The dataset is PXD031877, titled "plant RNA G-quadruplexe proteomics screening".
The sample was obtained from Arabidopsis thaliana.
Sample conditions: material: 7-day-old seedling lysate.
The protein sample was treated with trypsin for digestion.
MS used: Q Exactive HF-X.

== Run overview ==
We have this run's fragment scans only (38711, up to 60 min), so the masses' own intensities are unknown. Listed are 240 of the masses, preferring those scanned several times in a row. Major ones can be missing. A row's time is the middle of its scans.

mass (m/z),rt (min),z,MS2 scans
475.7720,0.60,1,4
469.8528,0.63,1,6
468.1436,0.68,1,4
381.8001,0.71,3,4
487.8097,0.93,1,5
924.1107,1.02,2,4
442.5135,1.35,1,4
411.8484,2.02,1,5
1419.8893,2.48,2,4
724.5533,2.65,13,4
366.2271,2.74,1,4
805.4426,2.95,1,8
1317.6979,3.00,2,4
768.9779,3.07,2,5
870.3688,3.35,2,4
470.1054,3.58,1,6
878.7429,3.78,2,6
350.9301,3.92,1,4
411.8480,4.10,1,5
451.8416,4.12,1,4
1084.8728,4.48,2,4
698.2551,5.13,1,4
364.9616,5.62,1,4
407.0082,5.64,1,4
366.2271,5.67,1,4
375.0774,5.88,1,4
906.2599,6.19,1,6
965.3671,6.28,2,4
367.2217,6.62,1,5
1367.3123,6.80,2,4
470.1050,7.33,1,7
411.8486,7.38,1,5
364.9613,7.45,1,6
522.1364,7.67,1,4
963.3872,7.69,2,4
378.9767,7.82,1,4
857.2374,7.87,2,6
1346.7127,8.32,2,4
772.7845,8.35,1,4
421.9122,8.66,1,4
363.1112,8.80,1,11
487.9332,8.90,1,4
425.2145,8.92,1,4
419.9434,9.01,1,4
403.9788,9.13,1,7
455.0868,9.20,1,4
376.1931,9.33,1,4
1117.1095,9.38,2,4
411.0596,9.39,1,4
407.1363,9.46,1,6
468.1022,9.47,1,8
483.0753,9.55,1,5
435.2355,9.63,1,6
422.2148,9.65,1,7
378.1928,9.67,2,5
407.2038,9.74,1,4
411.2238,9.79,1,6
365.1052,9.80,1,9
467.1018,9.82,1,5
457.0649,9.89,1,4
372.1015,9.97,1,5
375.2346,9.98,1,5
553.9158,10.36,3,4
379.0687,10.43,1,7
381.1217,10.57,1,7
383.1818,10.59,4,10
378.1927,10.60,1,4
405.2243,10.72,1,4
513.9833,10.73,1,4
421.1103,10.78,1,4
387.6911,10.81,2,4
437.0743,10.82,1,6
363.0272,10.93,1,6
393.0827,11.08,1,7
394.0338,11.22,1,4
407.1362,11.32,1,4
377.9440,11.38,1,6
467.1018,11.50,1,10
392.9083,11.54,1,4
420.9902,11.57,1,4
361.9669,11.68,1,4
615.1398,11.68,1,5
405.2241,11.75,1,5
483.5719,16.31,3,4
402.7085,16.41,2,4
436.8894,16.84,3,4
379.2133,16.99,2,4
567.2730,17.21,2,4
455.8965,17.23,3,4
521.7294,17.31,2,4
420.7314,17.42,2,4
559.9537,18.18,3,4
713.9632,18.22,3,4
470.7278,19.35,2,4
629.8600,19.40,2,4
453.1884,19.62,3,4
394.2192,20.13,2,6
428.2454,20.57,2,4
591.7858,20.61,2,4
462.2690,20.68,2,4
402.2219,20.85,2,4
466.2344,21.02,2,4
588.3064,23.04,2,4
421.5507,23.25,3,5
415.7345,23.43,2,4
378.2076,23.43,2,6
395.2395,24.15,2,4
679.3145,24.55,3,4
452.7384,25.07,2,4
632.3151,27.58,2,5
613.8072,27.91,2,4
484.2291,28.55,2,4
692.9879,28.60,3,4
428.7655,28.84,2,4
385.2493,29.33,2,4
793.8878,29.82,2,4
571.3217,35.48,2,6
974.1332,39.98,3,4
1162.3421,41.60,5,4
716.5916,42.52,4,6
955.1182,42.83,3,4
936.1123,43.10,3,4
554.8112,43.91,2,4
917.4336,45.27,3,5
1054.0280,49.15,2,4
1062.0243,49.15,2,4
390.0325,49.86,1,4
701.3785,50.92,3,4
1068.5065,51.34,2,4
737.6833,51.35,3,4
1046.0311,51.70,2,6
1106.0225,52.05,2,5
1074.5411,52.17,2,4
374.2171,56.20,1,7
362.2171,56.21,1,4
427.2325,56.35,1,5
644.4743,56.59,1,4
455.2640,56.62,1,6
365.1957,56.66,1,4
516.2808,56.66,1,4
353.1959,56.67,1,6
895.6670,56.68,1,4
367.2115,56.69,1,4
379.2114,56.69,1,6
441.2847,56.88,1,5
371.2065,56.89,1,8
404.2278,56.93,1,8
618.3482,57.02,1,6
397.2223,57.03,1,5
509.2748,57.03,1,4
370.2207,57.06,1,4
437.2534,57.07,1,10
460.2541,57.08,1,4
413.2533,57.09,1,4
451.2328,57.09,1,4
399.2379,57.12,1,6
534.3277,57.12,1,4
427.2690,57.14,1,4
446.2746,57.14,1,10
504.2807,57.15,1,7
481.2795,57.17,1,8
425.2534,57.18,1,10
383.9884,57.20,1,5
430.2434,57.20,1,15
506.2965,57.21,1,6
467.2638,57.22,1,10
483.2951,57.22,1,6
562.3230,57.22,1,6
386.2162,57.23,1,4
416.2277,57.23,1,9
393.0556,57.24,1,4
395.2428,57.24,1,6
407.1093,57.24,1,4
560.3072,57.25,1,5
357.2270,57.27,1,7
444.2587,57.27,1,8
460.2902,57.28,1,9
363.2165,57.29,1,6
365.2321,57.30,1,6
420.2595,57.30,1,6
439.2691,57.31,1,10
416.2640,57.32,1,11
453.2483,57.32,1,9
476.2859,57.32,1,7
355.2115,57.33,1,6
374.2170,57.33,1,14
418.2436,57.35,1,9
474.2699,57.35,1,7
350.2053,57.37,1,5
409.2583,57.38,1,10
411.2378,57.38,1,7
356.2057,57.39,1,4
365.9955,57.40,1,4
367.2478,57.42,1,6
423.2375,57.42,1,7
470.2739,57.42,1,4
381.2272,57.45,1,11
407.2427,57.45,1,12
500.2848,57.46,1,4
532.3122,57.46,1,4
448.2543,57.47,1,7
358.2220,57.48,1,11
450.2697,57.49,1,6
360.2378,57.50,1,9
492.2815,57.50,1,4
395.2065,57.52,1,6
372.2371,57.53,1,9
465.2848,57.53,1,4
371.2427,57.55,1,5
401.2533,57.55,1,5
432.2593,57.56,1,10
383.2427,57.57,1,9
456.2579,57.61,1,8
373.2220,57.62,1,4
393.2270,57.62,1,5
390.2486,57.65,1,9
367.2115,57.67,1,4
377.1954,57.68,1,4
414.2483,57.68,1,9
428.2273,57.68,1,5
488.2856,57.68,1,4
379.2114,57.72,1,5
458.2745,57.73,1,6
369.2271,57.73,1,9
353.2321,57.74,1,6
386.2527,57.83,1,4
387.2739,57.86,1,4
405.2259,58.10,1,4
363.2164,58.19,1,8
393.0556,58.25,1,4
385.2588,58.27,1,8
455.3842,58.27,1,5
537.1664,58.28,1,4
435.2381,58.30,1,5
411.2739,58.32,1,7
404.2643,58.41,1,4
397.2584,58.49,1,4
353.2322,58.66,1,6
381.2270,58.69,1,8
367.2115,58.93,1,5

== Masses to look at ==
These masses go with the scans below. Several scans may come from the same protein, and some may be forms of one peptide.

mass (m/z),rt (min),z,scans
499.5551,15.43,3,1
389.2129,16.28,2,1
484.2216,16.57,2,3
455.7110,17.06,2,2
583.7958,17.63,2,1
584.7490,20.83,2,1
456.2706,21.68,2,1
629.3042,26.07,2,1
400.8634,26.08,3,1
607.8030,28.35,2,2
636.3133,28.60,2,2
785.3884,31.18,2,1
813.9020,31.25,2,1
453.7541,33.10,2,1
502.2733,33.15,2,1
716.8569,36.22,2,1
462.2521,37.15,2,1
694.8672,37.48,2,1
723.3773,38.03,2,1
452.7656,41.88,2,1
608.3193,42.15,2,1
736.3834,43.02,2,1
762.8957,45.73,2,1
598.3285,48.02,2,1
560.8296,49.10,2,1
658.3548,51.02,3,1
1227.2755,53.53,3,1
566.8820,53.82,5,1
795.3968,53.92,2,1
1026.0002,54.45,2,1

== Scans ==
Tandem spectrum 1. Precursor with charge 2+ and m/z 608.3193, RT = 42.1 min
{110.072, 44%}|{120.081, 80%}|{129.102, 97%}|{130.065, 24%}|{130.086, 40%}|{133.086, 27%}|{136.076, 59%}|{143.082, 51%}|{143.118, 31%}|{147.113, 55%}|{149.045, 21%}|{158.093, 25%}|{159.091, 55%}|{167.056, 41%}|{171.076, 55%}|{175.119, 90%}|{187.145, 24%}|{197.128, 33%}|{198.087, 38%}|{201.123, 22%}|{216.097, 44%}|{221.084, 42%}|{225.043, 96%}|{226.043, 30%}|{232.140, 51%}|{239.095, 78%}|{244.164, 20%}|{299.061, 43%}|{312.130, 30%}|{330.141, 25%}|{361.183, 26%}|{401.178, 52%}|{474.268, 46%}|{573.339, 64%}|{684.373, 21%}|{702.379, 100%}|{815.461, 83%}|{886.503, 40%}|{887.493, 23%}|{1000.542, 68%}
Peak identities: 175.12 is y1 +R; 232.14 is y2 +G; 361.18 is y3 +E; 474.27 is y4 +L; 573.34 is y5 +V; 702.38 is y6 +E; 815.46 is y7 +L; 886.50 is y8 +A; 1000.54 is y9 +N; 216.10 is b2 +[Carbamidomethyl]-GT; 330.14 is b3 +N; 401.18 is b4 +A; 158.09 is y1-NH3; 684.37 is y6-H2O; 198.09 is b2-H2O; 312.13 is b3-H2O
First choice: [Carbamidomethyl]-GTNALEVLEGR (confidence 0.75); or another sequence or form (confidence 0.25)
From: Phragmoplastin DRP1E (DRP1E, Q9FNX5), if the peptide is right

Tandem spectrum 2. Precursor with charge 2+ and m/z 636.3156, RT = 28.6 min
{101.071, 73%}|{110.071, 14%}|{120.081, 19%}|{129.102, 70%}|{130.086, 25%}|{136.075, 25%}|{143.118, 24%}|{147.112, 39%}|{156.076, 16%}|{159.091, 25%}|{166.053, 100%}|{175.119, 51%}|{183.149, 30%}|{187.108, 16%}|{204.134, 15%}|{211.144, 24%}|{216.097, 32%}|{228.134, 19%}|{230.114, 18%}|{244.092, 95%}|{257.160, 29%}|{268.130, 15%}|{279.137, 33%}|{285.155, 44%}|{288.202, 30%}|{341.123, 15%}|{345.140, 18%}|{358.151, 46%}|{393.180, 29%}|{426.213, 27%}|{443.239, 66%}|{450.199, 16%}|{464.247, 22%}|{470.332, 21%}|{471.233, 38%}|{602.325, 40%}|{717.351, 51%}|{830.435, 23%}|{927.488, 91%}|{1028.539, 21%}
Peak identities: 175.12 is y1 +R; 288.20 is y2 +I; 602.33 is y5 +ANE; 717.35 is y6 +D; 830.44 is y7 +I; 927.49 is y8 +P; 464.25 is y8^2; 1028.54 is y9 +T; 244.09 is b2 +[Carbamidomethyl]-AD; 345.14 is b3 +T; 101.07 is a1; 216.10 is a2
First choice: [Carbamidomethyl]-ADTPIDANEIR (confidence 0.60); or AD[Carbamidomethyl]TPIDANEIR (confidence 0.10); or another sequence or form (confidence 0.30)
From: DNA/RNA-binding protein Alba-like domain-containing protein (AN1_LOCUS6637, A0A654EPD5), if the peptide is right

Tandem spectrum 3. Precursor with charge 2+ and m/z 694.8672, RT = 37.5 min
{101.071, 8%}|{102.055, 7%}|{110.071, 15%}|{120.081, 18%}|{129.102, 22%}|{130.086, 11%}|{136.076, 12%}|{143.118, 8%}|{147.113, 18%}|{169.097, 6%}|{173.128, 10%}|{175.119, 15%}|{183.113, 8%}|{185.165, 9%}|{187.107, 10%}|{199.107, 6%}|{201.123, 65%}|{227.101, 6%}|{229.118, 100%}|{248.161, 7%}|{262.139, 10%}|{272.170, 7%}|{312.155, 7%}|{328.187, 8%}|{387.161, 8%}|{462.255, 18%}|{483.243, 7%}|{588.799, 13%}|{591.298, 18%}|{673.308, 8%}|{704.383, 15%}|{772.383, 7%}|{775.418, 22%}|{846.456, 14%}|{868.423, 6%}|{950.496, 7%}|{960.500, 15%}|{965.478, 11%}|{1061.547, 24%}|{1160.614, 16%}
Peak identities: 147.11 is y1 +K; 262.14 is y2 +D; 462.26 is y4 +SL; 591.30 is y5 +E; 704.38 is y6 +I; 775.42 is y7 +A; 846.46 is y8 +A; 960.50 is y9 +N; 1061.55 is y10 +T; 1160.61 is y11 +V; 229.12 is b2 +VE; 328.19 is b3 +V; 129.10 is y1-H2O; 130.09 is y1-NH3; 201.12 is a2; 102.06 is Imm-E
First choice: VEVTNAAIESLDK (confidence 0.99)
From: Phragmoplastin DRP1A (DRP1A, P42697)

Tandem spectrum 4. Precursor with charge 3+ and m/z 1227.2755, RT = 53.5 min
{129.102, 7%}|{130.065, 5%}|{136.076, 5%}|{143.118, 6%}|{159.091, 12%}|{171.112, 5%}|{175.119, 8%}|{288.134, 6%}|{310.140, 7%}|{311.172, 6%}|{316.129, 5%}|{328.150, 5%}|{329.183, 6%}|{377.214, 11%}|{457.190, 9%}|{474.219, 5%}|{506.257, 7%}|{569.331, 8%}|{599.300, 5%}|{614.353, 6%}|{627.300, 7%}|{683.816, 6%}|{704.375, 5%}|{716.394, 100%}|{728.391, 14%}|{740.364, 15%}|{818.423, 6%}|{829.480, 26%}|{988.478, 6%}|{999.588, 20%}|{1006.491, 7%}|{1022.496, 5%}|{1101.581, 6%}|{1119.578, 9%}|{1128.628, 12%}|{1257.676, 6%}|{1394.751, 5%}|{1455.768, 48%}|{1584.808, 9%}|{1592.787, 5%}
Peak identities: 175.12 is y1 +R; 377.21 is y3 +TT; 506.26 is y4 +E; 716.39 is y6 +PL; 829.48 is y7 +L; 999.59 is y9 +GL; 1128.63 is y10 +E; 1257.68 is y11 +E; 1455.77 is y13 +PT; 728.39 is y13^2; 1584.81 is y14 +E; 704.38 is b6; 818.42 is b7 +N; 1006.49 is b9 +TS; 1119.58 is b10 +I; 740.36 is b14^2; 1592.79 is b15 +I; 988.48 is b9-H2O; 1101.58 is b10-H2O; 143.12 is int(IG-CO); 171.11 is int(IG); 288.13 is int(TW); 310.14 is int(EPT-H2O); 316.13 is int(WE); 328.15 is int(EPT); 457.19 is int(EPTE); 627.30 is int(PTEEGL); 159.09 is Imm-W
First choice: IPDLHQNTSIGSTDITDTWEPTEEGLLPLETTR (confidence 0.99)
From: DNA/RNA-binding protein Alba-like domain-containing protein (AN1_LOCUS6637, A0A654EPD5)

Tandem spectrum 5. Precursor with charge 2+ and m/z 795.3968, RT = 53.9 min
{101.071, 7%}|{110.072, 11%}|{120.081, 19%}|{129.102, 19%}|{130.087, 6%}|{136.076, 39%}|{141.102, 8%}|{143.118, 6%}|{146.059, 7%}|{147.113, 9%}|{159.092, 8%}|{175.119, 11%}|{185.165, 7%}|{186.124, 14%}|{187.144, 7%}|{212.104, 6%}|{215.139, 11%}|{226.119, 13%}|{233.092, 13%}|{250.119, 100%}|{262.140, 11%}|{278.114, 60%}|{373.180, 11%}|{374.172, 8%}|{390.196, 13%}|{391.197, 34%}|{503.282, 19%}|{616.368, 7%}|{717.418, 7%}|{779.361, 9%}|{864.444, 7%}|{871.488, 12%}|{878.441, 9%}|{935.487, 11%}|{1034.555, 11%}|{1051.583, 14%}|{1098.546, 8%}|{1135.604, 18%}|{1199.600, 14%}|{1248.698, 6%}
Peak identities: 147.11 is y1 +K; 262.14 is y2 +D; 390.20 is y3 +Q; 503.28 is y4 +L; 616.37 is y5 +L; 717.42 is y6 +T; 864.44 is y7 +M[Oxidation]; 935.49 is y8 +A; 1098.55 is y9 +Y; 1199.60 is y10 +T; 278.11 is b2 +NY; 391.20 is b3 +I; 129.10 is y1-H2O; 130.09 is y1-NH3; 871.49 is y8-CH4SO; 1034.56 is y9-CH4SO; 1135.60 is y10-CH4SO; 374.17 is b3-NH3; 250.12 is a2; 187.14 is int(IT-CO); 215.14 is int(IT); 101.07 is Imm-Q; 136.08 is Imm-Y
First choice: NYITYAM[Oxidation]TLLQDK (confidence 0.99)
From: DNA/RNA-binding protein Alba-like domain-containing protein (AN1_LOCUS6637, A0A654EPD5)

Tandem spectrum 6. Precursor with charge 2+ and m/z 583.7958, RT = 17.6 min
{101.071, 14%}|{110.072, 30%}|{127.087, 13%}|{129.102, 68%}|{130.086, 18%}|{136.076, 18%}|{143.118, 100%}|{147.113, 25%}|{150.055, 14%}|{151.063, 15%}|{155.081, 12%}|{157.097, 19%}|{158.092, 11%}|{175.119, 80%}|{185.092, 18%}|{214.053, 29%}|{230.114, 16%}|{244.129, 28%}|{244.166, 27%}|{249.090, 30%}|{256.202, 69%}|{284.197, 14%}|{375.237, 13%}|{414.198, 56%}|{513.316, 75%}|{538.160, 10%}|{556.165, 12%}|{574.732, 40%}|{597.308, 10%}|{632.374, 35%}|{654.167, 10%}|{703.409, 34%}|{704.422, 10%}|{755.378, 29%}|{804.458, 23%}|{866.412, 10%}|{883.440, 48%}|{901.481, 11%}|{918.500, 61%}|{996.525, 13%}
Peak identities: 175.12 is y1 +R; 375.24 is y3 +TV; 632.37 is y6 +SAV; 703.41 is y7 +A; 804.46 is y8 +T; 918.50 is y9 +N; 249.09 is b2 +TM[Oxidation]; 158.09 is y1-NH3; 901.48 is y9-NH3; 185.09 is b2-CH4SO; 230.11 is int(ASA)
First choice: TM[Oxidation]NTASAVTVR (confidence 0.99)
From: Large ribosomal subunit protein eL43y (RPL37AC, Q8RXU5) (or a close relative)

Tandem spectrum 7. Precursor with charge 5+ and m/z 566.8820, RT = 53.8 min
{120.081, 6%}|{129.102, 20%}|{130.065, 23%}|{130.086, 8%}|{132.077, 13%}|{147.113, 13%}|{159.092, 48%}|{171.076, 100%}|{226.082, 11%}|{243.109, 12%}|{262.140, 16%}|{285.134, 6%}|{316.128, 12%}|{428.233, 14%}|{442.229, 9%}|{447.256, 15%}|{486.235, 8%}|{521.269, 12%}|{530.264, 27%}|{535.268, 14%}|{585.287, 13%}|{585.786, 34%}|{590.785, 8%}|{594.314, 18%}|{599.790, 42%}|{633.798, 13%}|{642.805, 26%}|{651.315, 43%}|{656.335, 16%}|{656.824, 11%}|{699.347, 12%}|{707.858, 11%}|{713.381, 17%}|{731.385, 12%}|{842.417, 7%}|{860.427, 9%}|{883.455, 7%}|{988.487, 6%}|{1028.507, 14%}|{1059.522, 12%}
Peak identities: 147.11 is y1 +K; 262.14 is y2 +D; 585.29 is y9^2; 842.42 is b8; 521.27 is b11^2 +AGA; 585.79 is b12^2 +Q[Deamidated]; 129.10 is y1-H2O; 130.09 is y1-NH3; 120.08 is Imm-F
First choice: M[Oxidation]GRPVAVDAGAQ[Deamidated]LYTILEMC[Carbamidomethyl]RAFDK picked at isotope +1 (confidence 0.50); or M[Oxidation]GRPVAVDAGAQLYTILEMC[Carbamidomethyl]RAFDK picked at isotope +2 (confidence 0.35); or another sequence or form (confidence 0.15)
From: Phragmoplastin DRP1E (DRP1E, Q9FNX5)

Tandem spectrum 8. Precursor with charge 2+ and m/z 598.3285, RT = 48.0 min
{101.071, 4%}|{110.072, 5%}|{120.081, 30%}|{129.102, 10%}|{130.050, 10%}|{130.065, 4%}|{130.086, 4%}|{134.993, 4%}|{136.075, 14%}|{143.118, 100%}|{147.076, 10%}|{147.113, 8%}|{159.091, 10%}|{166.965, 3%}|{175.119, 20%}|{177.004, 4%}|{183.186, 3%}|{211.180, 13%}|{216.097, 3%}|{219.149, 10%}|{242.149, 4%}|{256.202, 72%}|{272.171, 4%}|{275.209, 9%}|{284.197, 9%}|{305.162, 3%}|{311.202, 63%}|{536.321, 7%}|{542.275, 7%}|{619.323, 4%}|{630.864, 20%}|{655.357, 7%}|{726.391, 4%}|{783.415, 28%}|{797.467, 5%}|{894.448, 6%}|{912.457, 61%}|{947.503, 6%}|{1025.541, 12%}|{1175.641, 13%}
Peak identities: 175.12 is y1 +R; 542.28 is y4 +GYF; 655.36 is y5 +L; 726.39 is y6 +A; 783.42 is y7 +G; 912.46 is y8 +E; 1025.54 is y9 +I; 284.20 is b2 +[Carbamidomethyl]-LI; 305.16 is y2-NH3; 894.45 is y8-H2O; 143.12 is a1; 256.20 is a2; 242.15 is int(GAL); 120.08 is Imm-F; 136.08 is Imm-Y
First choice: [Carbamidomethyl]-LIEGALGYFR (confidence 0.85); or another sequence or form (confidence 0.15)
From: Phragmoplastin DRP1E (DRP1E, Q9FNX5)

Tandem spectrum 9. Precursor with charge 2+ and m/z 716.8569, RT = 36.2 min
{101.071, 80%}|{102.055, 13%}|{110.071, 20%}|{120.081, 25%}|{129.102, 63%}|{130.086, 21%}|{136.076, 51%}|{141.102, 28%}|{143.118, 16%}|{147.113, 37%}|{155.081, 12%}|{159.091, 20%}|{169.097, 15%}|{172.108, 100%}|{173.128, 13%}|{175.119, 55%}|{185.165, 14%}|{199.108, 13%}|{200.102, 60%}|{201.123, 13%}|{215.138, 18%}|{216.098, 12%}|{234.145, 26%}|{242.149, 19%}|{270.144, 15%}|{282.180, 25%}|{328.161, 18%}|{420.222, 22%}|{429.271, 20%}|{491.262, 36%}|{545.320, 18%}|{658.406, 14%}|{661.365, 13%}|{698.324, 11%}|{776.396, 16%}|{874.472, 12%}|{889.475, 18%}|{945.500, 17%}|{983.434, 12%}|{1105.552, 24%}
Peak identities: 147.11 is y1 +K; 234.15 is y2 +S; 420.22 is y3 +W; 491.26 is y4 +A; 661.37 is y6 +AV; 776.40 is y7 +D; 889.48 is y8 +I; 1105.55 is y10 +SE; 200.10 is b2 +[Carbamidomethyl]-AA; 328.16 is b3 +Q; 129.10 is y1-H2O; 130.09 is y1-NH3; 101.07 is a1; 172.11 is a2; 216.10 is int(QS); 242.15 is int(AVA); 102.06 is Imm-E; 159.09 is Imm-W
First choice: [Carbamidomethyl]-AAQSEIDAVAWSK (confidence 0.70); or another sequence or form (confidence 0.30)
From: Phragmoplastin DRP1A (DRP1A, P42697), if the peptide is right

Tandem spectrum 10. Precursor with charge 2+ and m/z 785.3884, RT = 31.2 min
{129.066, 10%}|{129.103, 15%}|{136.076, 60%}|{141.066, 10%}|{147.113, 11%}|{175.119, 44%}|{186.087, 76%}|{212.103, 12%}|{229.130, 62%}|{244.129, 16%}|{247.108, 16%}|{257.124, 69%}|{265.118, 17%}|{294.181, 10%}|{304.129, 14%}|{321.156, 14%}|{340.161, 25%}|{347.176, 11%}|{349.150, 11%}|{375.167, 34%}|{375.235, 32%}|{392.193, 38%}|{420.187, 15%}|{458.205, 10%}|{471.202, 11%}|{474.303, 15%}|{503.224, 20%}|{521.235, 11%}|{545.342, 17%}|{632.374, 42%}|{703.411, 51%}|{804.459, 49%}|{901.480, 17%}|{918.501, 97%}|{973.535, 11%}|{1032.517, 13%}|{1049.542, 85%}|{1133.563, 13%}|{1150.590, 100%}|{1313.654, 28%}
Relative to scan 6, the neutral mass is about 403.19 Da heavier. The peaks in common include scan 6's y1, y3, y6, y7, y8 and y9.
Peak identities: 175.12 is y1 +R; 375.24 is y3 +TV; 474.30 is y4 +V; 545.34 is y5 +A; 632.37 is y6 +S; 703.41 is y7 +A; 804.46 is y8 +T; 918.50 is y9 +N; 1049.54 is y10 +M; 1150.59 is y11 +T; 1313.65 is y12 +Y; 129.07 is b2 +AG; 186.09 is b3 +G; 257.12 is b4 +A; 420.19 is b5 +Y; 521.24 is b6 +T; 901.48 is y9-NH3; 1032.52 is y10-NH3; 1133.56 is y11-NH3; 503.22 is b6-H2O; 229.13 is a4; 392.19 is a5; 247.11 is int(YT-H2O); 265.12 is int(YT); 349.15 is int(GGAY); 136.08 is Imm-Y
First choice: AGGAYTMNTASAVTVR (confidence 0.99)
From: Large ribosomal subunit protein eL43y (RPL37AC, Q8RXU5) (or a close relative)

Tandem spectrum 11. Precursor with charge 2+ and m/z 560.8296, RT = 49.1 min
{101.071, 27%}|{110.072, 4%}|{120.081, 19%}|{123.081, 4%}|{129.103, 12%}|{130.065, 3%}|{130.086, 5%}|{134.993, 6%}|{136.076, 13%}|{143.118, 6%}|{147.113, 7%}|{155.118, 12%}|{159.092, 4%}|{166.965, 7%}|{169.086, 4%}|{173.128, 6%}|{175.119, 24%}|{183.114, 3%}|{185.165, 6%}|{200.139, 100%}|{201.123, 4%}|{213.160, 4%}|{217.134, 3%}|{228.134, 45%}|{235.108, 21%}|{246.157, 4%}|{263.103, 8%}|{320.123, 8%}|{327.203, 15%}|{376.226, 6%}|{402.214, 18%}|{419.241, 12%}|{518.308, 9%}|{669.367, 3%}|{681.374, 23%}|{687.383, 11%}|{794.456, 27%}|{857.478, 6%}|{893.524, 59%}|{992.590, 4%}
Peak identities: 175.12 is y1 +R; 419.24 is y3 +PF; 518.31 is y4 +V; 681.37 is y5 +Y; 794.46 is y6 +I; 893.52 is y7 +V; 992.59 is y8 +V; 228.13 is b2 +[Carbamidomethyl]-AV; 327.20 is b3 +V; 402.21 is y3-NH3; 101.07 is a1; 200.14 is a2; 185.17 is int(VI-CO); 213.16 is int(VI); 376.23 is int(VIY); 120.08 is Imm-F; 136.08 is Imm-Y
First choice: [Carbamidomethyl]-AVVIYVPFR (confidence 0.85); or another sequence or form (confidence 0.15)
From: Small ribosomal subunit protein eS7y (RPS7B, Q9M885) (or a close relative)

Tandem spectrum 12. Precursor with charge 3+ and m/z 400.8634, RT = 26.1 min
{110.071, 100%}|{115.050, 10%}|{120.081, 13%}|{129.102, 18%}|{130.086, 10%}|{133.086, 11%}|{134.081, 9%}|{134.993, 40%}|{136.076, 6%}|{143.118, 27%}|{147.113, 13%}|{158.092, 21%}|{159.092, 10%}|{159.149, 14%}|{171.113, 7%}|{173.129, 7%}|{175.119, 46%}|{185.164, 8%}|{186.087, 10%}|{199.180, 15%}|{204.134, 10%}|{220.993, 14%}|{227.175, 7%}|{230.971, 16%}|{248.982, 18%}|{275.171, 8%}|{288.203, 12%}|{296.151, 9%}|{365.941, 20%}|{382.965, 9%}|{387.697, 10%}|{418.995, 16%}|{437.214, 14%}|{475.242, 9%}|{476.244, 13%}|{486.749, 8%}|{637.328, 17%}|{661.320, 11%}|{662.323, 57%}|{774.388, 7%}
Peak identities: 175.12 is y1 +R; 437.21 is y3 +FD; 637.33 is y5 +SI; 774.39 is y6 +H; 387.70 is y6^2; 486.75 is y8^2 +PT; 115.05 is b2 +GG; 158.09 is y1-NH3; 110.07 is Imm-H; 120.08 is Imm-F
First choice: GGNPTHSIFDR (confidence 0.99)
From: Phragmoplastin DRP1A (DRP1A, P42697) (or a close relative)

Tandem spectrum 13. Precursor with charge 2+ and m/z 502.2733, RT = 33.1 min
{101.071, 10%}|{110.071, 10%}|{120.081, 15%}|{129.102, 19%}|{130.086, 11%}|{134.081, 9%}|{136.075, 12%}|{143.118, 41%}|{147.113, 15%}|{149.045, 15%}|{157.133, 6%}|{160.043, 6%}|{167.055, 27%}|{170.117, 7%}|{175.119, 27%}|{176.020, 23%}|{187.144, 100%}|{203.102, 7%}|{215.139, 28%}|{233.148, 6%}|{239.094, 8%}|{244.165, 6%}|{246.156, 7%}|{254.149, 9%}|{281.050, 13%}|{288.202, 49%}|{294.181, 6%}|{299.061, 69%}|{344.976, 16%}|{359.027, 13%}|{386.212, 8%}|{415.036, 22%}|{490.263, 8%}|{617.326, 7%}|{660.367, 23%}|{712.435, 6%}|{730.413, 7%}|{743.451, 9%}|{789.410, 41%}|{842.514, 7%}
Peak identities: 175.12 is y1 +R; 288.20 is y2 +I; 490.26 is y4 +SD; 660.37 is y6 +GI; 789.41 is y7 +E; 215.14 is b2 +TL; 187.14 is a2
First choice: TLEGISDIR (confidence 0.99)
From: DNA gyrase subunit A, chloroplastic/mitochondrial (GYRA, Q9CAF6)

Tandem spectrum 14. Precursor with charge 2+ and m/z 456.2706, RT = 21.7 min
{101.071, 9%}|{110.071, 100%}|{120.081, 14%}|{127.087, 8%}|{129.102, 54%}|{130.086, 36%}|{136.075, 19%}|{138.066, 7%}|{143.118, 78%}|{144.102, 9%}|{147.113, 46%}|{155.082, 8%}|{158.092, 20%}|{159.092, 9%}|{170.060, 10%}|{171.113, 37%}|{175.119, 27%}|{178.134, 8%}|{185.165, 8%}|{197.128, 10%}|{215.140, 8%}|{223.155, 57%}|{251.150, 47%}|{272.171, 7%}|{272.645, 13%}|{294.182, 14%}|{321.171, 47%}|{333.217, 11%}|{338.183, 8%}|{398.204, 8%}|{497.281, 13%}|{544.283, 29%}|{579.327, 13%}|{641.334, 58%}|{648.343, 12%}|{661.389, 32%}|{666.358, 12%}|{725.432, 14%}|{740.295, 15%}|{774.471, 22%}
Peak identities: 147.11 is y1 +K; 333.22 is y3 +SV; 661.39 is y6 +SLQ; 774.47 is y7 +L; 251.15 is b2 +HL; 338.18 is b3 +S; 579.33 is b5 +LQ; 666.36 is b6 +S; 129.10 is y1-H2O; 130.09 is y1-NH3; 648.34 is b6-H2O; 223.16 is a2; 101.07 is Imm-Q; 110.07 is Imm-H
First choice: HLSLQSVK (confidence 0.99)
From: Phragmoplastin DRP1E (DRP1E, Q9FNX5) (or a close relative)

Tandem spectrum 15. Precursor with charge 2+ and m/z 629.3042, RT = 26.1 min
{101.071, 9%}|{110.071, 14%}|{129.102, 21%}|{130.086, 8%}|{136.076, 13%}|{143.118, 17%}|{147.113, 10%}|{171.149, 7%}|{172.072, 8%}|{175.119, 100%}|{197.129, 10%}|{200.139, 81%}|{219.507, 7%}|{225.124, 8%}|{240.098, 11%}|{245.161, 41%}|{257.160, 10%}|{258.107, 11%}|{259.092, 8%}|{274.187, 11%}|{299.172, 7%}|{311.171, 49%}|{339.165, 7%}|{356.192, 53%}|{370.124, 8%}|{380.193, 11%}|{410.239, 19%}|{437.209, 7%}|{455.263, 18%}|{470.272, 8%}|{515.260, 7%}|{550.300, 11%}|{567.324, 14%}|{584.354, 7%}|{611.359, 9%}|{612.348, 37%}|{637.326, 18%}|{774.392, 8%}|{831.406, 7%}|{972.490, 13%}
Relative to scan 12, the neutral mass is about 57.03 Da heavier. Recurring here: scan 12's y1, y3, y5 and y6. Moved by the same mass: that scan's b2 to 172.07.
Peak identities: 175.12 is y1 +R; 437.21 is y3 +FD; 550.30 is y4 +I; 637.33 is y5 +S; 774.39 is y6 +H; 972.49 is y8 +PT; 172.07 is b2 +[Carbamidomethyl]-GG; 110.07 is Imm-H
First choice: [Carbamidomethyl]-GGNPTHSIFDR (confidence 0.60); or another sequence or form (confidence 0.40)
From: Phragmoplastin DRP1A (DRP1A, P42697) (or a close relative), if the peptide is right

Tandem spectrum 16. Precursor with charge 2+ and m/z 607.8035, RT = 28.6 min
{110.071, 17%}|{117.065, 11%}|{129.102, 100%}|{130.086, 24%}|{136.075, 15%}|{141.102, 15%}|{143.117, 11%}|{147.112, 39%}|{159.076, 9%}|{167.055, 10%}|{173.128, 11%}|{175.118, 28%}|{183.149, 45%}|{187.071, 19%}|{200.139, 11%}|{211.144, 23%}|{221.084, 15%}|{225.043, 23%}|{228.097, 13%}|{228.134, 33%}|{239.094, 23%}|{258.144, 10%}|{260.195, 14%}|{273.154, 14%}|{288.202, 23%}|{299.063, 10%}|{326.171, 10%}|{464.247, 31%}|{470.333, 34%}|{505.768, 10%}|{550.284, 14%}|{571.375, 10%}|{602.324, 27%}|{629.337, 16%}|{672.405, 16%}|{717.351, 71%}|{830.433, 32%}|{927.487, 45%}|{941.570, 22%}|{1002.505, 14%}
Peak identities: 175.12 is y1 +R; 288.20 is y2 +I; 602.32 is y5 +ANE; 717.35 is y6 +D; 830.43 is y7 +I; 927.49 is y8 +P; 464.25 is y8^2; 187.07 is b2 +AD; 505.77 is y9-H2O^2; 159.08 is a2; 326.17 is int(PID)
First choice: ADTPIDANEIR (confidence 0.99)
From: DNA/RNA-binding protein Alba-like domain-containing protein (AN1_LOCUS6637, A0A654EPD5)

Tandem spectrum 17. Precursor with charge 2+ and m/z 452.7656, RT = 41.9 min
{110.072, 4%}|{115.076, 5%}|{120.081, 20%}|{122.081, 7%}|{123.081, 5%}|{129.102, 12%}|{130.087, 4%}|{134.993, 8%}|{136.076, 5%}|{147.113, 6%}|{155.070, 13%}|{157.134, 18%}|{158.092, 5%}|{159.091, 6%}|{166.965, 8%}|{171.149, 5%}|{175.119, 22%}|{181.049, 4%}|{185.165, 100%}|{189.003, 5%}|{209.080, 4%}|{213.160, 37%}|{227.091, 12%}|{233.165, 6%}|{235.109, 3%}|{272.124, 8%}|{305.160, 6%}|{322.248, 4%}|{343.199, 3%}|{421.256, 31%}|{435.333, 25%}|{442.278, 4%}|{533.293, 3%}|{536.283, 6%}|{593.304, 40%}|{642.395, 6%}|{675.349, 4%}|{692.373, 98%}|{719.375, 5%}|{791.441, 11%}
Peak identities: 175.12 is y1 +R; 421.26 is y3 +VF; 536.28 is y4 +D; 593.30 is y5 +G; 692.37 is y6 +V; 791.44 is y7 +V; 213.16 is b2 +LV; 158.09 is y1-NH3; 305.16 is y2-NH3; 675.35 is y6-NH3; 185.17 is a2; 272.12 is int(VGD); 120.08 is Imm-F
First choice: LVVGDVFR (confidence 0.95)
From: Transmembrane 9 superfamily member 11 (TMN11, Q9FYQ8) (or a close relative)

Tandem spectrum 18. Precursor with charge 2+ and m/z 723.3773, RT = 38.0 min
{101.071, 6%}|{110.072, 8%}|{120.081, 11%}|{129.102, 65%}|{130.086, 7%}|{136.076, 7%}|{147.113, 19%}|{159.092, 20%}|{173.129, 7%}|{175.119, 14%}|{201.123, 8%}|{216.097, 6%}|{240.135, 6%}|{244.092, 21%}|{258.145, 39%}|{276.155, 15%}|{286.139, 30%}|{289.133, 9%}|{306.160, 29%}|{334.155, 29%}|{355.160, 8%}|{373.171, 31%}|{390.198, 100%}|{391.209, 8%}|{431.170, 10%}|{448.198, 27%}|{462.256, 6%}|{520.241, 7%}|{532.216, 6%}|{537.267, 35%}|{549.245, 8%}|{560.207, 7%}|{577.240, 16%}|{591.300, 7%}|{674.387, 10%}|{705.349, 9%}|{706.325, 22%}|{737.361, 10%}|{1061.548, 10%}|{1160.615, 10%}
Peak identities: 147.11 is y1 +K; 462.26 is y4 +SLD; 591.30 is y5 +E; 1061.55 is y10; 1160.62 is y11 +V; 286.14 is b2 +[Carbamidomethyl]-VE; 130.09 is y1-NH3; 129.10 is a1; 258.15 is a2
First choice: [Carbamidomethyl]-VEVTNAAIESLDK (confidence 0.30); or VE[Carbamidomethyl]VTNAAIESLDK (confidence 0.10); or another sequence or form (confidence 0.60)
From: Phragmoplastin DRP1A (DRP1A, P42697), if the peptide is right

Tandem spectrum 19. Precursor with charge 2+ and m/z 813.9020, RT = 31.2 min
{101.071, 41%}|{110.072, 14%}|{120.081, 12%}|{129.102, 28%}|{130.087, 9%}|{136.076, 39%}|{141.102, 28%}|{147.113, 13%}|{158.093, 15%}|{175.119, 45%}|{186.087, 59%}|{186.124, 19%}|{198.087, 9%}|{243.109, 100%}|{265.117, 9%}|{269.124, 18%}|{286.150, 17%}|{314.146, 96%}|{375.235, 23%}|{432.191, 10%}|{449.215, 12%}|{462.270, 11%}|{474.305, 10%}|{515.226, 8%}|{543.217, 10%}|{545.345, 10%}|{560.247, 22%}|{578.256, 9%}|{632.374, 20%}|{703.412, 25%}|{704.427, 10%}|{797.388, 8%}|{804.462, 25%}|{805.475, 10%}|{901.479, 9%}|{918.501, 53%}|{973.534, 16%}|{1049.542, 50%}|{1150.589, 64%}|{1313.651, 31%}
Relative to scan 10, the neutral mass is about 57.03 Da heavier. Shared peaks include that scan's y5, y6, y7, y8, y9, y10, y11 and y12. Moved by the same mass: that scan's b2 to 186.09, b3 to 243.11, b4 to 314.15, b6 to 578.26.
Peak identities: 175.12 is y1 +R; 375.24 is y3 +TV; 474.31 is y4 +V; 545.35 is y5 +A; 632.37 is y6 +S; 703.41 is y7 +A; 804.46 is y8 +T; 918.50 is y9 +N; 1049.54 is y10 +M; 1150.59 is y11 +T; 1313.65 is y12 +Y; 186.09 is b2 +[Carbamidomethyl]-AG; 243.11 is b3 +G; 314.15 is b4 +A; 578.26 is b6 +YT; 901.48 is y9-NH3; 560.25 is b6-H2O; 101.07 is a1; 158.09 is a2; 286.15 is a4; 265.12 is int(YT); 136.08 is Imm-Y
First choice: [Carbamidomethyl]-AGGAYTMNTASAVTVR (confidence 0.70); or another sequence or form (confidence 0.30)
From: Large ribosomal subunit protein eL43y (RPL37AC, Q8RXU5) (or a close relative), if the peptide is right

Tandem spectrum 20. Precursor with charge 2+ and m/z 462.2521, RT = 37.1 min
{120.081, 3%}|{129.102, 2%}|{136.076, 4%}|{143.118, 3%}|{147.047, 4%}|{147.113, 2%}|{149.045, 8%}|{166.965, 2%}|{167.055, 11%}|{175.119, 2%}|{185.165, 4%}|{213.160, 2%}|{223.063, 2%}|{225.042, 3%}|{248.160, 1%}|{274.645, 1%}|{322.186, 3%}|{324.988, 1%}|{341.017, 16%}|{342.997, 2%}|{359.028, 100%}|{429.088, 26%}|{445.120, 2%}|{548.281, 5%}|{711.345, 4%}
Peak identities: 175.12 is y1 +R; 322.19 is y2 +F; 548.28 is y4 +PE; 274.65 is y4^2; 711.35 is y5 +Y; 213.16 is b2 +VL; 185.17 is a2; 120.08 is Imm-F; 136.08 is Imm-Y
First choice: VLYPEFR (confidence 0.75); or another sequence or form (confidence 0.25)
From: DNA topoisomerase (At4g31210, F4JRX3), if the peptide is right

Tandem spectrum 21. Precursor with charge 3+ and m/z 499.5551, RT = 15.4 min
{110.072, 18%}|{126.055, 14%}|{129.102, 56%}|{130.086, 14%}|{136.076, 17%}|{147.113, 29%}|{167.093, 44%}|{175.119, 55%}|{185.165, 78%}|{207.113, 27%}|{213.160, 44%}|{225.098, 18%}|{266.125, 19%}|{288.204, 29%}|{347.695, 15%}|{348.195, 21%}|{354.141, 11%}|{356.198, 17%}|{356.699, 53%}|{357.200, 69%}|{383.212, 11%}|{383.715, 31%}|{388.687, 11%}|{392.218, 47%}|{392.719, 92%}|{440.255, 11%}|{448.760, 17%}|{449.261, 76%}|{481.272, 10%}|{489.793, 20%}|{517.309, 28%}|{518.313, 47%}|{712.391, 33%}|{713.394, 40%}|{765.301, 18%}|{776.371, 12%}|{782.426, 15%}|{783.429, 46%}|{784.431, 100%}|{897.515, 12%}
Peak identities: 175.12 is y1 +R; 110.07 is Imm-H; 136.08 is Imm-Y
First choice: [Carbamidomethyl]-QSSSYGPHGYGSGR (confidence 0.20); or QSSSYGPH[Carbamidomethyl]GYGSGR (confidence 0.15); or another sequence or form (confidence 0.65)

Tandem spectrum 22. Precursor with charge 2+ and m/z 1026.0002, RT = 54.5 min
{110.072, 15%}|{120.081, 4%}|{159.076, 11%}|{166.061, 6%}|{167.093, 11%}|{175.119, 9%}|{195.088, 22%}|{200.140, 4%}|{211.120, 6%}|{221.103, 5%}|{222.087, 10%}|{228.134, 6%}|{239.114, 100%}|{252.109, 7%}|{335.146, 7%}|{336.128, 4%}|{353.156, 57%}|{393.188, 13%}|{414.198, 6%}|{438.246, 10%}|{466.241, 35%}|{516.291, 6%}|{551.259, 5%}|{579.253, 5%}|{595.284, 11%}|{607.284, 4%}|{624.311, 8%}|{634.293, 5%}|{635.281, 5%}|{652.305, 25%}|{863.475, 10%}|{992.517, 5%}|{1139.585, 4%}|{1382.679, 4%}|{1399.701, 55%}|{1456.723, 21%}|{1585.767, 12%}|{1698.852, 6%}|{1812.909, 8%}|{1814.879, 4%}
Peak identities: 175.12 is y1 +R; 516.29 is y4 +NNL; 863.48 is y7 +SFI; 992.52 is y8 +E; 1139.59 is y9 +F; 1399.70 is y11 +PY; 1585.77 is y12 +E[Carbamidomethyl]; 1698.85 is y13 +L; 239.11 is b2 +TH; 353.16 is b3 +N; 466.24 is b4 +L; 652.31 is b5 +E[Carbamidomethyl]; 1382.68 is y11-NH3; 221.10 is b2-H2O; 335.15 is b3-H2O; 336.13 is b3-NH3; 634.29 is b5-H2O; 635.28 is b5-NH3; 211.12 is a2; 438.25 is a4; 624.31 is a5; 200.14 is int(NL-CO); 228.13 is int(NL); 252.11 is int(HN); 414.20 is int(NLE[Carbamidomethyl]); 551.26 is int(HNLE[Carbamidomethyl]); 110.07 is Imm-H; 120.08 is Imm-F
First choice: THNLE[Carbamidomethyl]PYFESFINNLR (confidence 0.75); or another sequence or form (confidence 0.25)

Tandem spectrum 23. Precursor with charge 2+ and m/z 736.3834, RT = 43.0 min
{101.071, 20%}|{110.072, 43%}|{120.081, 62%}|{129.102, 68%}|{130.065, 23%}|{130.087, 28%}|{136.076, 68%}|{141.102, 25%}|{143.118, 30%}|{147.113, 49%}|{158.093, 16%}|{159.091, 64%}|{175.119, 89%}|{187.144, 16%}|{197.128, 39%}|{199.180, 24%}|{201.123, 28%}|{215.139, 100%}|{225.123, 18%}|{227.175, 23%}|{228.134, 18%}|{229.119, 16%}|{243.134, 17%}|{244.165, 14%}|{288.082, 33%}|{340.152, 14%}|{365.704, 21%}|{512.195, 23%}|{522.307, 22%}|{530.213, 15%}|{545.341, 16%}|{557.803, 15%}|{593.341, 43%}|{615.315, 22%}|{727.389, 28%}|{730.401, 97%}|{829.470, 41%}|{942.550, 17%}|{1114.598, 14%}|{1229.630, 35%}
Peak identities: 175.12 is y1 +R; 522.31 is y4 +YLA; 593.34 is y5 +A; 730.40 is y6 +H; 365.70 is y6^2; 829.47 is y7 +V; 942.55 is y8 +L; 1114.60 is y10 +GD; 557.80 is y10^2; 1229.63 is y11 +D; 615.32 is y11^2; 243.13 is b2 +EI; 530.21 is b5 +DGD; 158.09 is y1-NH3; 225.12 is b2-H2O; 340.15 is b3-H2O; 512.20 is b5-H2O; 215.14 is a2; 201.12 is int(ID-CO); 229.12 is int(ID); 288.08 is int(DGD); 110.07 is Imm-H; 136.08 is Imm-Y
First choice: EIDGDLVHAYLAR (confidence 0.99)
From: DNA topoisomerase (At4g31210, F4JRX3)

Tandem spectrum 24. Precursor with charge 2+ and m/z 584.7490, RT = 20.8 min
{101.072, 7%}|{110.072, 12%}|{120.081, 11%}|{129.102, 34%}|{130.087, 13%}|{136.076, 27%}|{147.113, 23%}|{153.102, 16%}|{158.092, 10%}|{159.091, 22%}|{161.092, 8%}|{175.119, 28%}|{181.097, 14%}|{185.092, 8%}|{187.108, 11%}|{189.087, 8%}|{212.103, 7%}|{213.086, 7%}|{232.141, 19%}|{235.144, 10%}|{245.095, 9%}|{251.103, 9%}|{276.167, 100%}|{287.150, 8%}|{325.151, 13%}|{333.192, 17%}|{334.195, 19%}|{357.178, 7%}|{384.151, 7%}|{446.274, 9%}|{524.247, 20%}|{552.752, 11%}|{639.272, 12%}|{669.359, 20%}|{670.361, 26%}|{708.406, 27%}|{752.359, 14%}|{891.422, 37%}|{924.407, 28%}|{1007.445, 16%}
Peak identities: 175.12 is y1 +R; 232.14 is y2 +G; 524.25 is y4 +YE; 639.27 is y5 +D; 752.36 is y6 +I; 924.41 is y8 +GD; 245.10 is b2 +PM[Oxidation]; 158.09 is y1-NH3; 1007.45 is y9-CH4SO; 181.10 is b2-CH4SO; 552.75 is p-CH4SO^2; 136.08 is Imm-Y
First choice: PM[Oxidation]GDIDYEGR (confidence 0.98)
From: DNA/RNA-binding protein Alba-like domain-containing protein (AN1_LOCUS6637, A0A654EPD5)

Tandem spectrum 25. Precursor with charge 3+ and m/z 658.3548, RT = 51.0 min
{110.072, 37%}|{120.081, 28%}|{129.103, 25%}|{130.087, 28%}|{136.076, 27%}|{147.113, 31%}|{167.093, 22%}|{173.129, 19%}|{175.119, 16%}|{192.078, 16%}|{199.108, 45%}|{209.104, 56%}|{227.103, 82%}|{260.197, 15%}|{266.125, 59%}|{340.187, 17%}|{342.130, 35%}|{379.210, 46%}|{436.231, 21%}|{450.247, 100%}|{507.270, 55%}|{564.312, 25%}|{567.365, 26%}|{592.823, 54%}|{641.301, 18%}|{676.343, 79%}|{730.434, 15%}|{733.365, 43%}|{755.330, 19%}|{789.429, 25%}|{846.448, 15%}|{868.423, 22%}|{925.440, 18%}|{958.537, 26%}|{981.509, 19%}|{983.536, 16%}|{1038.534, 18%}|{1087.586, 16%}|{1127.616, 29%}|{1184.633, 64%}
Peak identities: 147.11 is y1 +K; 260.20 is y2 +I; 567.37 is y4 +H[Carbamidomethyl]L; 958.54 is y7 +DLY; 1087.59 is y8 +E; 1184.63 is y9 +P; 592.82 is y9^2; 209.10 is b2 +AH; 266.13 is b3 +G; 379.21 is b4 +L; 450.25 is b5 +A; 676.34 is b7 +PE; 789.43 is b8 +I; 129.10 is y1-H2O; 130.09 is y1-NH3; 199.11 is int(PE-CO); 227.10 is int(PE); 340.19 is int(PEI); 342.13 is int(PED); 110.07 is Imm-H; 136.08 is Imm-Y
First choice: AHGLAPEIPEDLYH[Carbamidomethyl]LIK (confidence 0.75); or another sequence or form (confidence 0.25)
From: Small ribosomal subunit protein uS15z (RPS13A, P59223) (or a close relative), if the peptide is right

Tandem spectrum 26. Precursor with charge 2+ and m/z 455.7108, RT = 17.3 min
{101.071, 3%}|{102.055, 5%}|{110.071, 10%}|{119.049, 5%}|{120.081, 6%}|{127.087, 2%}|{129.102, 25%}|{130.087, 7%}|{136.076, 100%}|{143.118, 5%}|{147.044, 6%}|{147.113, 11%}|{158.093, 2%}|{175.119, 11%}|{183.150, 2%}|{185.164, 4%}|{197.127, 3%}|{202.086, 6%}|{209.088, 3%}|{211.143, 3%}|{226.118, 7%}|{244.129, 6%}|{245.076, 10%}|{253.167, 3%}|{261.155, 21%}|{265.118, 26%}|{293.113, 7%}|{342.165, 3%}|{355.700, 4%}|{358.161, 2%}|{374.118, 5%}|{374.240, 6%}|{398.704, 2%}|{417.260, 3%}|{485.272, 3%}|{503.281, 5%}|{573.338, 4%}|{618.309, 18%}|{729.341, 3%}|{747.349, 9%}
Peak identities: 147.11 is y1 +K; 261.16 is y2 +N; 374.24 is y3 +I; 503.28 is y4 +E; 618.31 is y5 +D; 747.35 is y6 +E; 293.11 is b2 +YE; 129.10 is y1-H2O; 130.09 is y1-NH3; 244.13 is y2-NH3; 485.27 is y4-H2O; 729.34 is y6-H2O; 265.12 is a2; 245.08 is int(ED); 358.16 is int(DEI); 374.12 is int(EDE); 102.06 is Imm-E; 136.08 is Imm-Y
First choice: YEDEINK (confidence 0.99)

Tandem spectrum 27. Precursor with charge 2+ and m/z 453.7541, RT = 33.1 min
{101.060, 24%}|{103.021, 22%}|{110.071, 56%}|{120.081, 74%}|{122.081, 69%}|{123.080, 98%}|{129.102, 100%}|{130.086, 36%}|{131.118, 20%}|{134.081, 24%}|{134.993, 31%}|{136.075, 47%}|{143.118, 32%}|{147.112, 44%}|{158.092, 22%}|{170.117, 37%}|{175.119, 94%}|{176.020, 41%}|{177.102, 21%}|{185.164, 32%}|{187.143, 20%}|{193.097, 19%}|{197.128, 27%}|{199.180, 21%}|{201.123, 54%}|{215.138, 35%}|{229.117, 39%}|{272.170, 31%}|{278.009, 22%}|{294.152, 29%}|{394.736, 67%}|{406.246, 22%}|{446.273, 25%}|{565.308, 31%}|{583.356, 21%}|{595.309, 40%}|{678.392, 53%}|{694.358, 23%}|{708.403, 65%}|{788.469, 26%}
Peak identities: 175.12 is y1 +R; 565.31 is y5; 678.39 is y6 +L; 229.12 is b2 +VE; 158.09 is y1-NH3; 201.12 is a2; 136.08 is Imm-Y
First choice: VELGYGIR (confidence 0.90)
From: hypothetical protein (AT9943_LOCUS11421, A0A7G2EJC8)

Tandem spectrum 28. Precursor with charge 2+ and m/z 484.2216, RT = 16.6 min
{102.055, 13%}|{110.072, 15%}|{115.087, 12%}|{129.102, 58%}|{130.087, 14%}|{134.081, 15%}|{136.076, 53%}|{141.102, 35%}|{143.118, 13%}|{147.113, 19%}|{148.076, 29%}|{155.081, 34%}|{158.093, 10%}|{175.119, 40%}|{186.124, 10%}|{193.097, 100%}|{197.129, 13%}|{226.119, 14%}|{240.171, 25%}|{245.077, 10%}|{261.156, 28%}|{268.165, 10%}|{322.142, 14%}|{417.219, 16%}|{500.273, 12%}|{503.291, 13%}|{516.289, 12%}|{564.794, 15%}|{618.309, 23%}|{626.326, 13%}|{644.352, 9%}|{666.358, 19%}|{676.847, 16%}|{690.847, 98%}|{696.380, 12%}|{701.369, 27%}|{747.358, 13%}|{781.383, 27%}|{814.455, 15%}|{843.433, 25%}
Relative to scan 26, this peptide measures about 57.02 Da heavier. The peaks in common include scan 26's y1, y2, y5 and y6.
Peak identities: 147.11 is y1 +K; 261.16 is y2 +N; 618.31 is y5 +DEI; 747.36 is y6 +E; 129.10 is y1-H2O; 130.09 is y1-NH3; 193.10 is a1; 322.14 is a2; 102.06 is Imm-E; 136.08 is Imm-Y
First choice: [Carbamidomethyl]-YEDEINK (confidence 0.70); or another sequence or form (confidence 0.30)

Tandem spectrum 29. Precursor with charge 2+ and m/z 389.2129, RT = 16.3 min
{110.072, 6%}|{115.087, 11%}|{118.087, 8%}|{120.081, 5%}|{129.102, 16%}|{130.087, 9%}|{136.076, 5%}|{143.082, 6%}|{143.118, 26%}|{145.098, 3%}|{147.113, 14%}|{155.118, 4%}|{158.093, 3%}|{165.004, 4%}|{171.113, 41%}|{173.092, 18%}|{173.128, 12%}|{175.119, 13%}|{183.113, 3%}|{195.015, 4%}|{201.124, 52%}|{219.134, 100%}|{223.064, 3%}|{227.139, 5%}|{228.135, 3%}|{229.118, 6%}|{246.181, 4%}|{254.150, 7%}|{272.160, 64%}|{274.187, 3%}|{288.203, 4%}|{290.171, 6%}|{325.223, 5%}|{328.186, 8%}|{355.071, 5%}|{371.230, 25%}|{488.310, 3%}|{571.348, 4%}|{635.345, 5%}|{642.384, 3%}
Peak identities: 147.11 is y1 +K; 246.18 is y2 +V; 488.31 is y4 +EL; 635.35 is y5 +M[Oxidation]; 143.08 is b2 +AA; 129.10 is y1-H2O; 130.09 is y1-NH3; 571.35 is y5-CH4SO; 642.38 is y6-CH4SO; 115.09 is a2
First choice: AAM[Oxidation]ELVK (confidence 0.90)
From: Large ribosomal subunit protein eL13x (RPL13D, Q9FF90) (or a close relative)

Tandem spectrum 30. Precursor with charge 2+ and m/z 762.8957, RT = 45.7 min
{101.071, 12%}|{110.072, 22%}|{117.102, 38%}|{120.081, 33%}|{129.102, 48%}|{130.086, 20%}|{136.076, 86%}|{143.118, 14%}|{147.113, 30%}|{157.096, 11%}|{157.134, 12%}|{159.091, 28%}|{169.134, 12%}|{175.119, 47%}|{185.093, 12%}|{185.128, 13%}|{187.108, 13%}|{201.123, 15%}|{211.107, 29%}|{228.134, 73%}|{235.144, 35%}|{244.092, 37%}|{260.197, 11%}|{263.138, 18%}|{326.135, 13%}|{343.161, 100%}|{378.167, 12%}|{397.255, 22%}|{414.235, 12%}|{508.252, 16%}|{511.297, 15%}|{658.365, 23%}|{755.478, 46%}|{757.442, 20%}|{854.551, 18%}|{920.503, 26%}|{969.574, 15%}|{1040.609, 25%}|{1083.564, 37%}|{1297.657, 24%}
Peak identities: 147.11 is y1 +K; 260.20 is y2 +L; 397.26 is y3 +H; 511.30 is y4 +N; 658.37 is y5 +F; 757.44 is y6 +V; 920.50 is y7 +Y; 1083.56 is y8 +Y; 1297.66 is y10 +DV; 228.13 is b2 +VQ; 343.16 is b3 +D; 129.10 is y1-H2O; 130.09 is y1-NH3; 211.11 is b2-NH3; 326.14 is b3-NH3; 235.14 is int(VY-CO); 244.09 is int(QD); 263.14 is int(VY); 378.17 is int(DVY); 101.07 is Imm-Q; 110.07 is Imm-H; 120.08 is Imm-F; 136.08 is Imm-Y
First choice: VQDVYYVFNHLK (confidence 0.99)
From: Transmembrane 9 superfamily member 11 (TMN11, Q9FYQ8)

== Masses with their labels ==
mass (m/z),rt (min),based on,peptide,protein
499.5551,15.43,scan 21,[Carbamidomethyl]-QSSSYGPHGYGSGR (only a guess),-
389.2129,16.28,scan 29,AAM[Oxidation]ELVK,RPL13D (or a close relative)
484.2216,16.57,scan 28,[Carbamidomethyl]-YEDEINK (uncertain),-
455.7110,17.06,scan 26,YEDEINK,-
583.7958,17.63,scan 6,TM[Oxidation]NTASAVTVR,RPL37AC (or a close relative)
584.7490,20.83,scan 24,PM[Oxidation]GDIDYEGR,DNA/RNA-binding protein Alba-like domain-containing protein (A0A654EPD5)
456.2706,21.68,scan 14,HLSLQSVK,DRP1E (or a close relative)
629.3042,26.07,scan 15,[Carbamidomethyl]-GGNPTHSIFDR (uncertain),"DRP1A (or a close relative), if the peptide is right"
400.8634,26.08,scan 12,GGNPTHSIFDR,DRP1A (or a close relative)
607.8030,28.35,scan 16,ADTPIDANEIR,DNA/RNA-binding protein Alba-like domain-containing protein (A0A654EPD5)
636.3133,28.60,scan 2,[Carbamidomethyl]-ADTPIDANEIR (uncertain),"DNA/RNA-binding protein Alba-like domain-containing protein (A0A654EPD5), if the peptide is right"
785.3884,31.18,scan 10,AGGAYTMNTASAVTVR,RPL37AC (or a close relative)
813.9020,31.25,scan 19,[Carbamidomethyl]-AGGAYTMNTASAVTVR (uncertain),"RPL37AC (or a close relative), if the peptide is right"
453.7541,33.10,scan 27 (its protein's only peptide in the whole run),VELGYGIR,hypothetical protein (A0A7G2EJC8) (rests on one peptide)
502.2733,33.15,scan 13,TLEGISDIR,GYRA
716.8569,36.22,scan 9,[Carbamidomethyl]-AAQSEIDAVAWSK (uncertain),"DRP1A, if the peptide is right"
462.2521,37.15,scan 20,VLYPEFR (uncertain),"DNA topoisomerase (F4JRX3), if the peptide is right"
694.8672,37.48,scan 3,VEVTNAAIESLDK,DRP1A
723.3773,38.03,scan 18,[Carbamidomethyl]-VEVTNAAIESLDK (only a guess),"DRP1A, if the peptide is right"
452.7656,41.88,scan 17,LVVGDVFR,TMN11 (or a close relative)
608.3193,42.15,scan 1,[Carbamidomethyl]-GTNALEVLEGR (uncertain),"DRP1E, if the peptide is right"
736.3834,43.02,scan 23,EIDGDLVHAYLAR,DNA topoisomerase (F4JRX3)
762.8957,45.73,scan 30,VQDVYYVFNHLK,TMN11
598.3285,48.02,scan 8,[Carbamidomethyl]-LIEGALGYFR,DRP1E
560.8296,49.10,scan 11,[Carbamidomethyl]-AVVIYVPFR,RPS7B (or a close relative)
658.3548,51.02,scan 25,AHGLAPEIPEDLYH[Carbamidomethyl]LIK (uncertain),"RPS13A (or a close relative), if the peptide is right"
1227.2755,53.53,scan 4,IPDLHQNTSIGSTDITDTWEPTEEGLLPLETTR,DNA/RNA-binding protein Alba-like domain-containing protein (A0A654EPD5)
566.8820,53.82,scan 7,M[Oxidation]GRPVAVDAGAQ[Deamidated]LYTILEMC[Carbamidomethyl]RAFDK picked at isotope +1 (uncertain),DRP1E
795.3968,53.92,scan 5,NYITYAM[Oxidation]TLLQDK,DNA/RNA-binding protein Alba-like domain-containing protein (A0A654EPD5)
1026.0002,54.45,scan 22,THNLE[Carbamidomethyl]PYFESFINNLR (uncertain),-

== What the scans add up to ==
- Scans 3 and 12: 2 peptides of Phragmoplastin DRP1A (DRP1A, P42697). These scans cover residues 455-467 and 502-512 of its 610 residues. 1 of the peptides could also come from a close relative. Scans 9, 15 and 18 may belong here too.
- Scans 4, 5, 16 and 24: 4 peptides of DNA/RNA-binding protein Alba-like domain-containing protein (AN1_LOCUS6637, A0A654EPD5). These scans cover residues 12-22, 31-43, 71-103 and 135-144 of its 350 residues. Scan 2 may belong here too.
- Scans 6 and 10: 2 peptides of Large ribosomal subunit protein eL43y (RPL37AC, Q8RXU5). These scans cover residues 65-80 of its 92 residues. Each could also come from a close relative. Scan 19 may belong here too.
- Scans 7, 8 and 14: 3 peptides of Phragmoplastin DRP1E (DRP1E, Q9FNX5). These scans cover residues 326-350, 386-393 and 416-425 of its 624 residues. 1 of the peptides could also come from a close relative. Scan 1 may belong here too.
- Scans 17 and 30: 2 peptides of Transmembrane 9 superfamily member 11 (TMN11, Q9FYQ8). These scans cover residues 159-170 and 343-350 of its 658 residues. 1 of the peptides could also come from a close relative.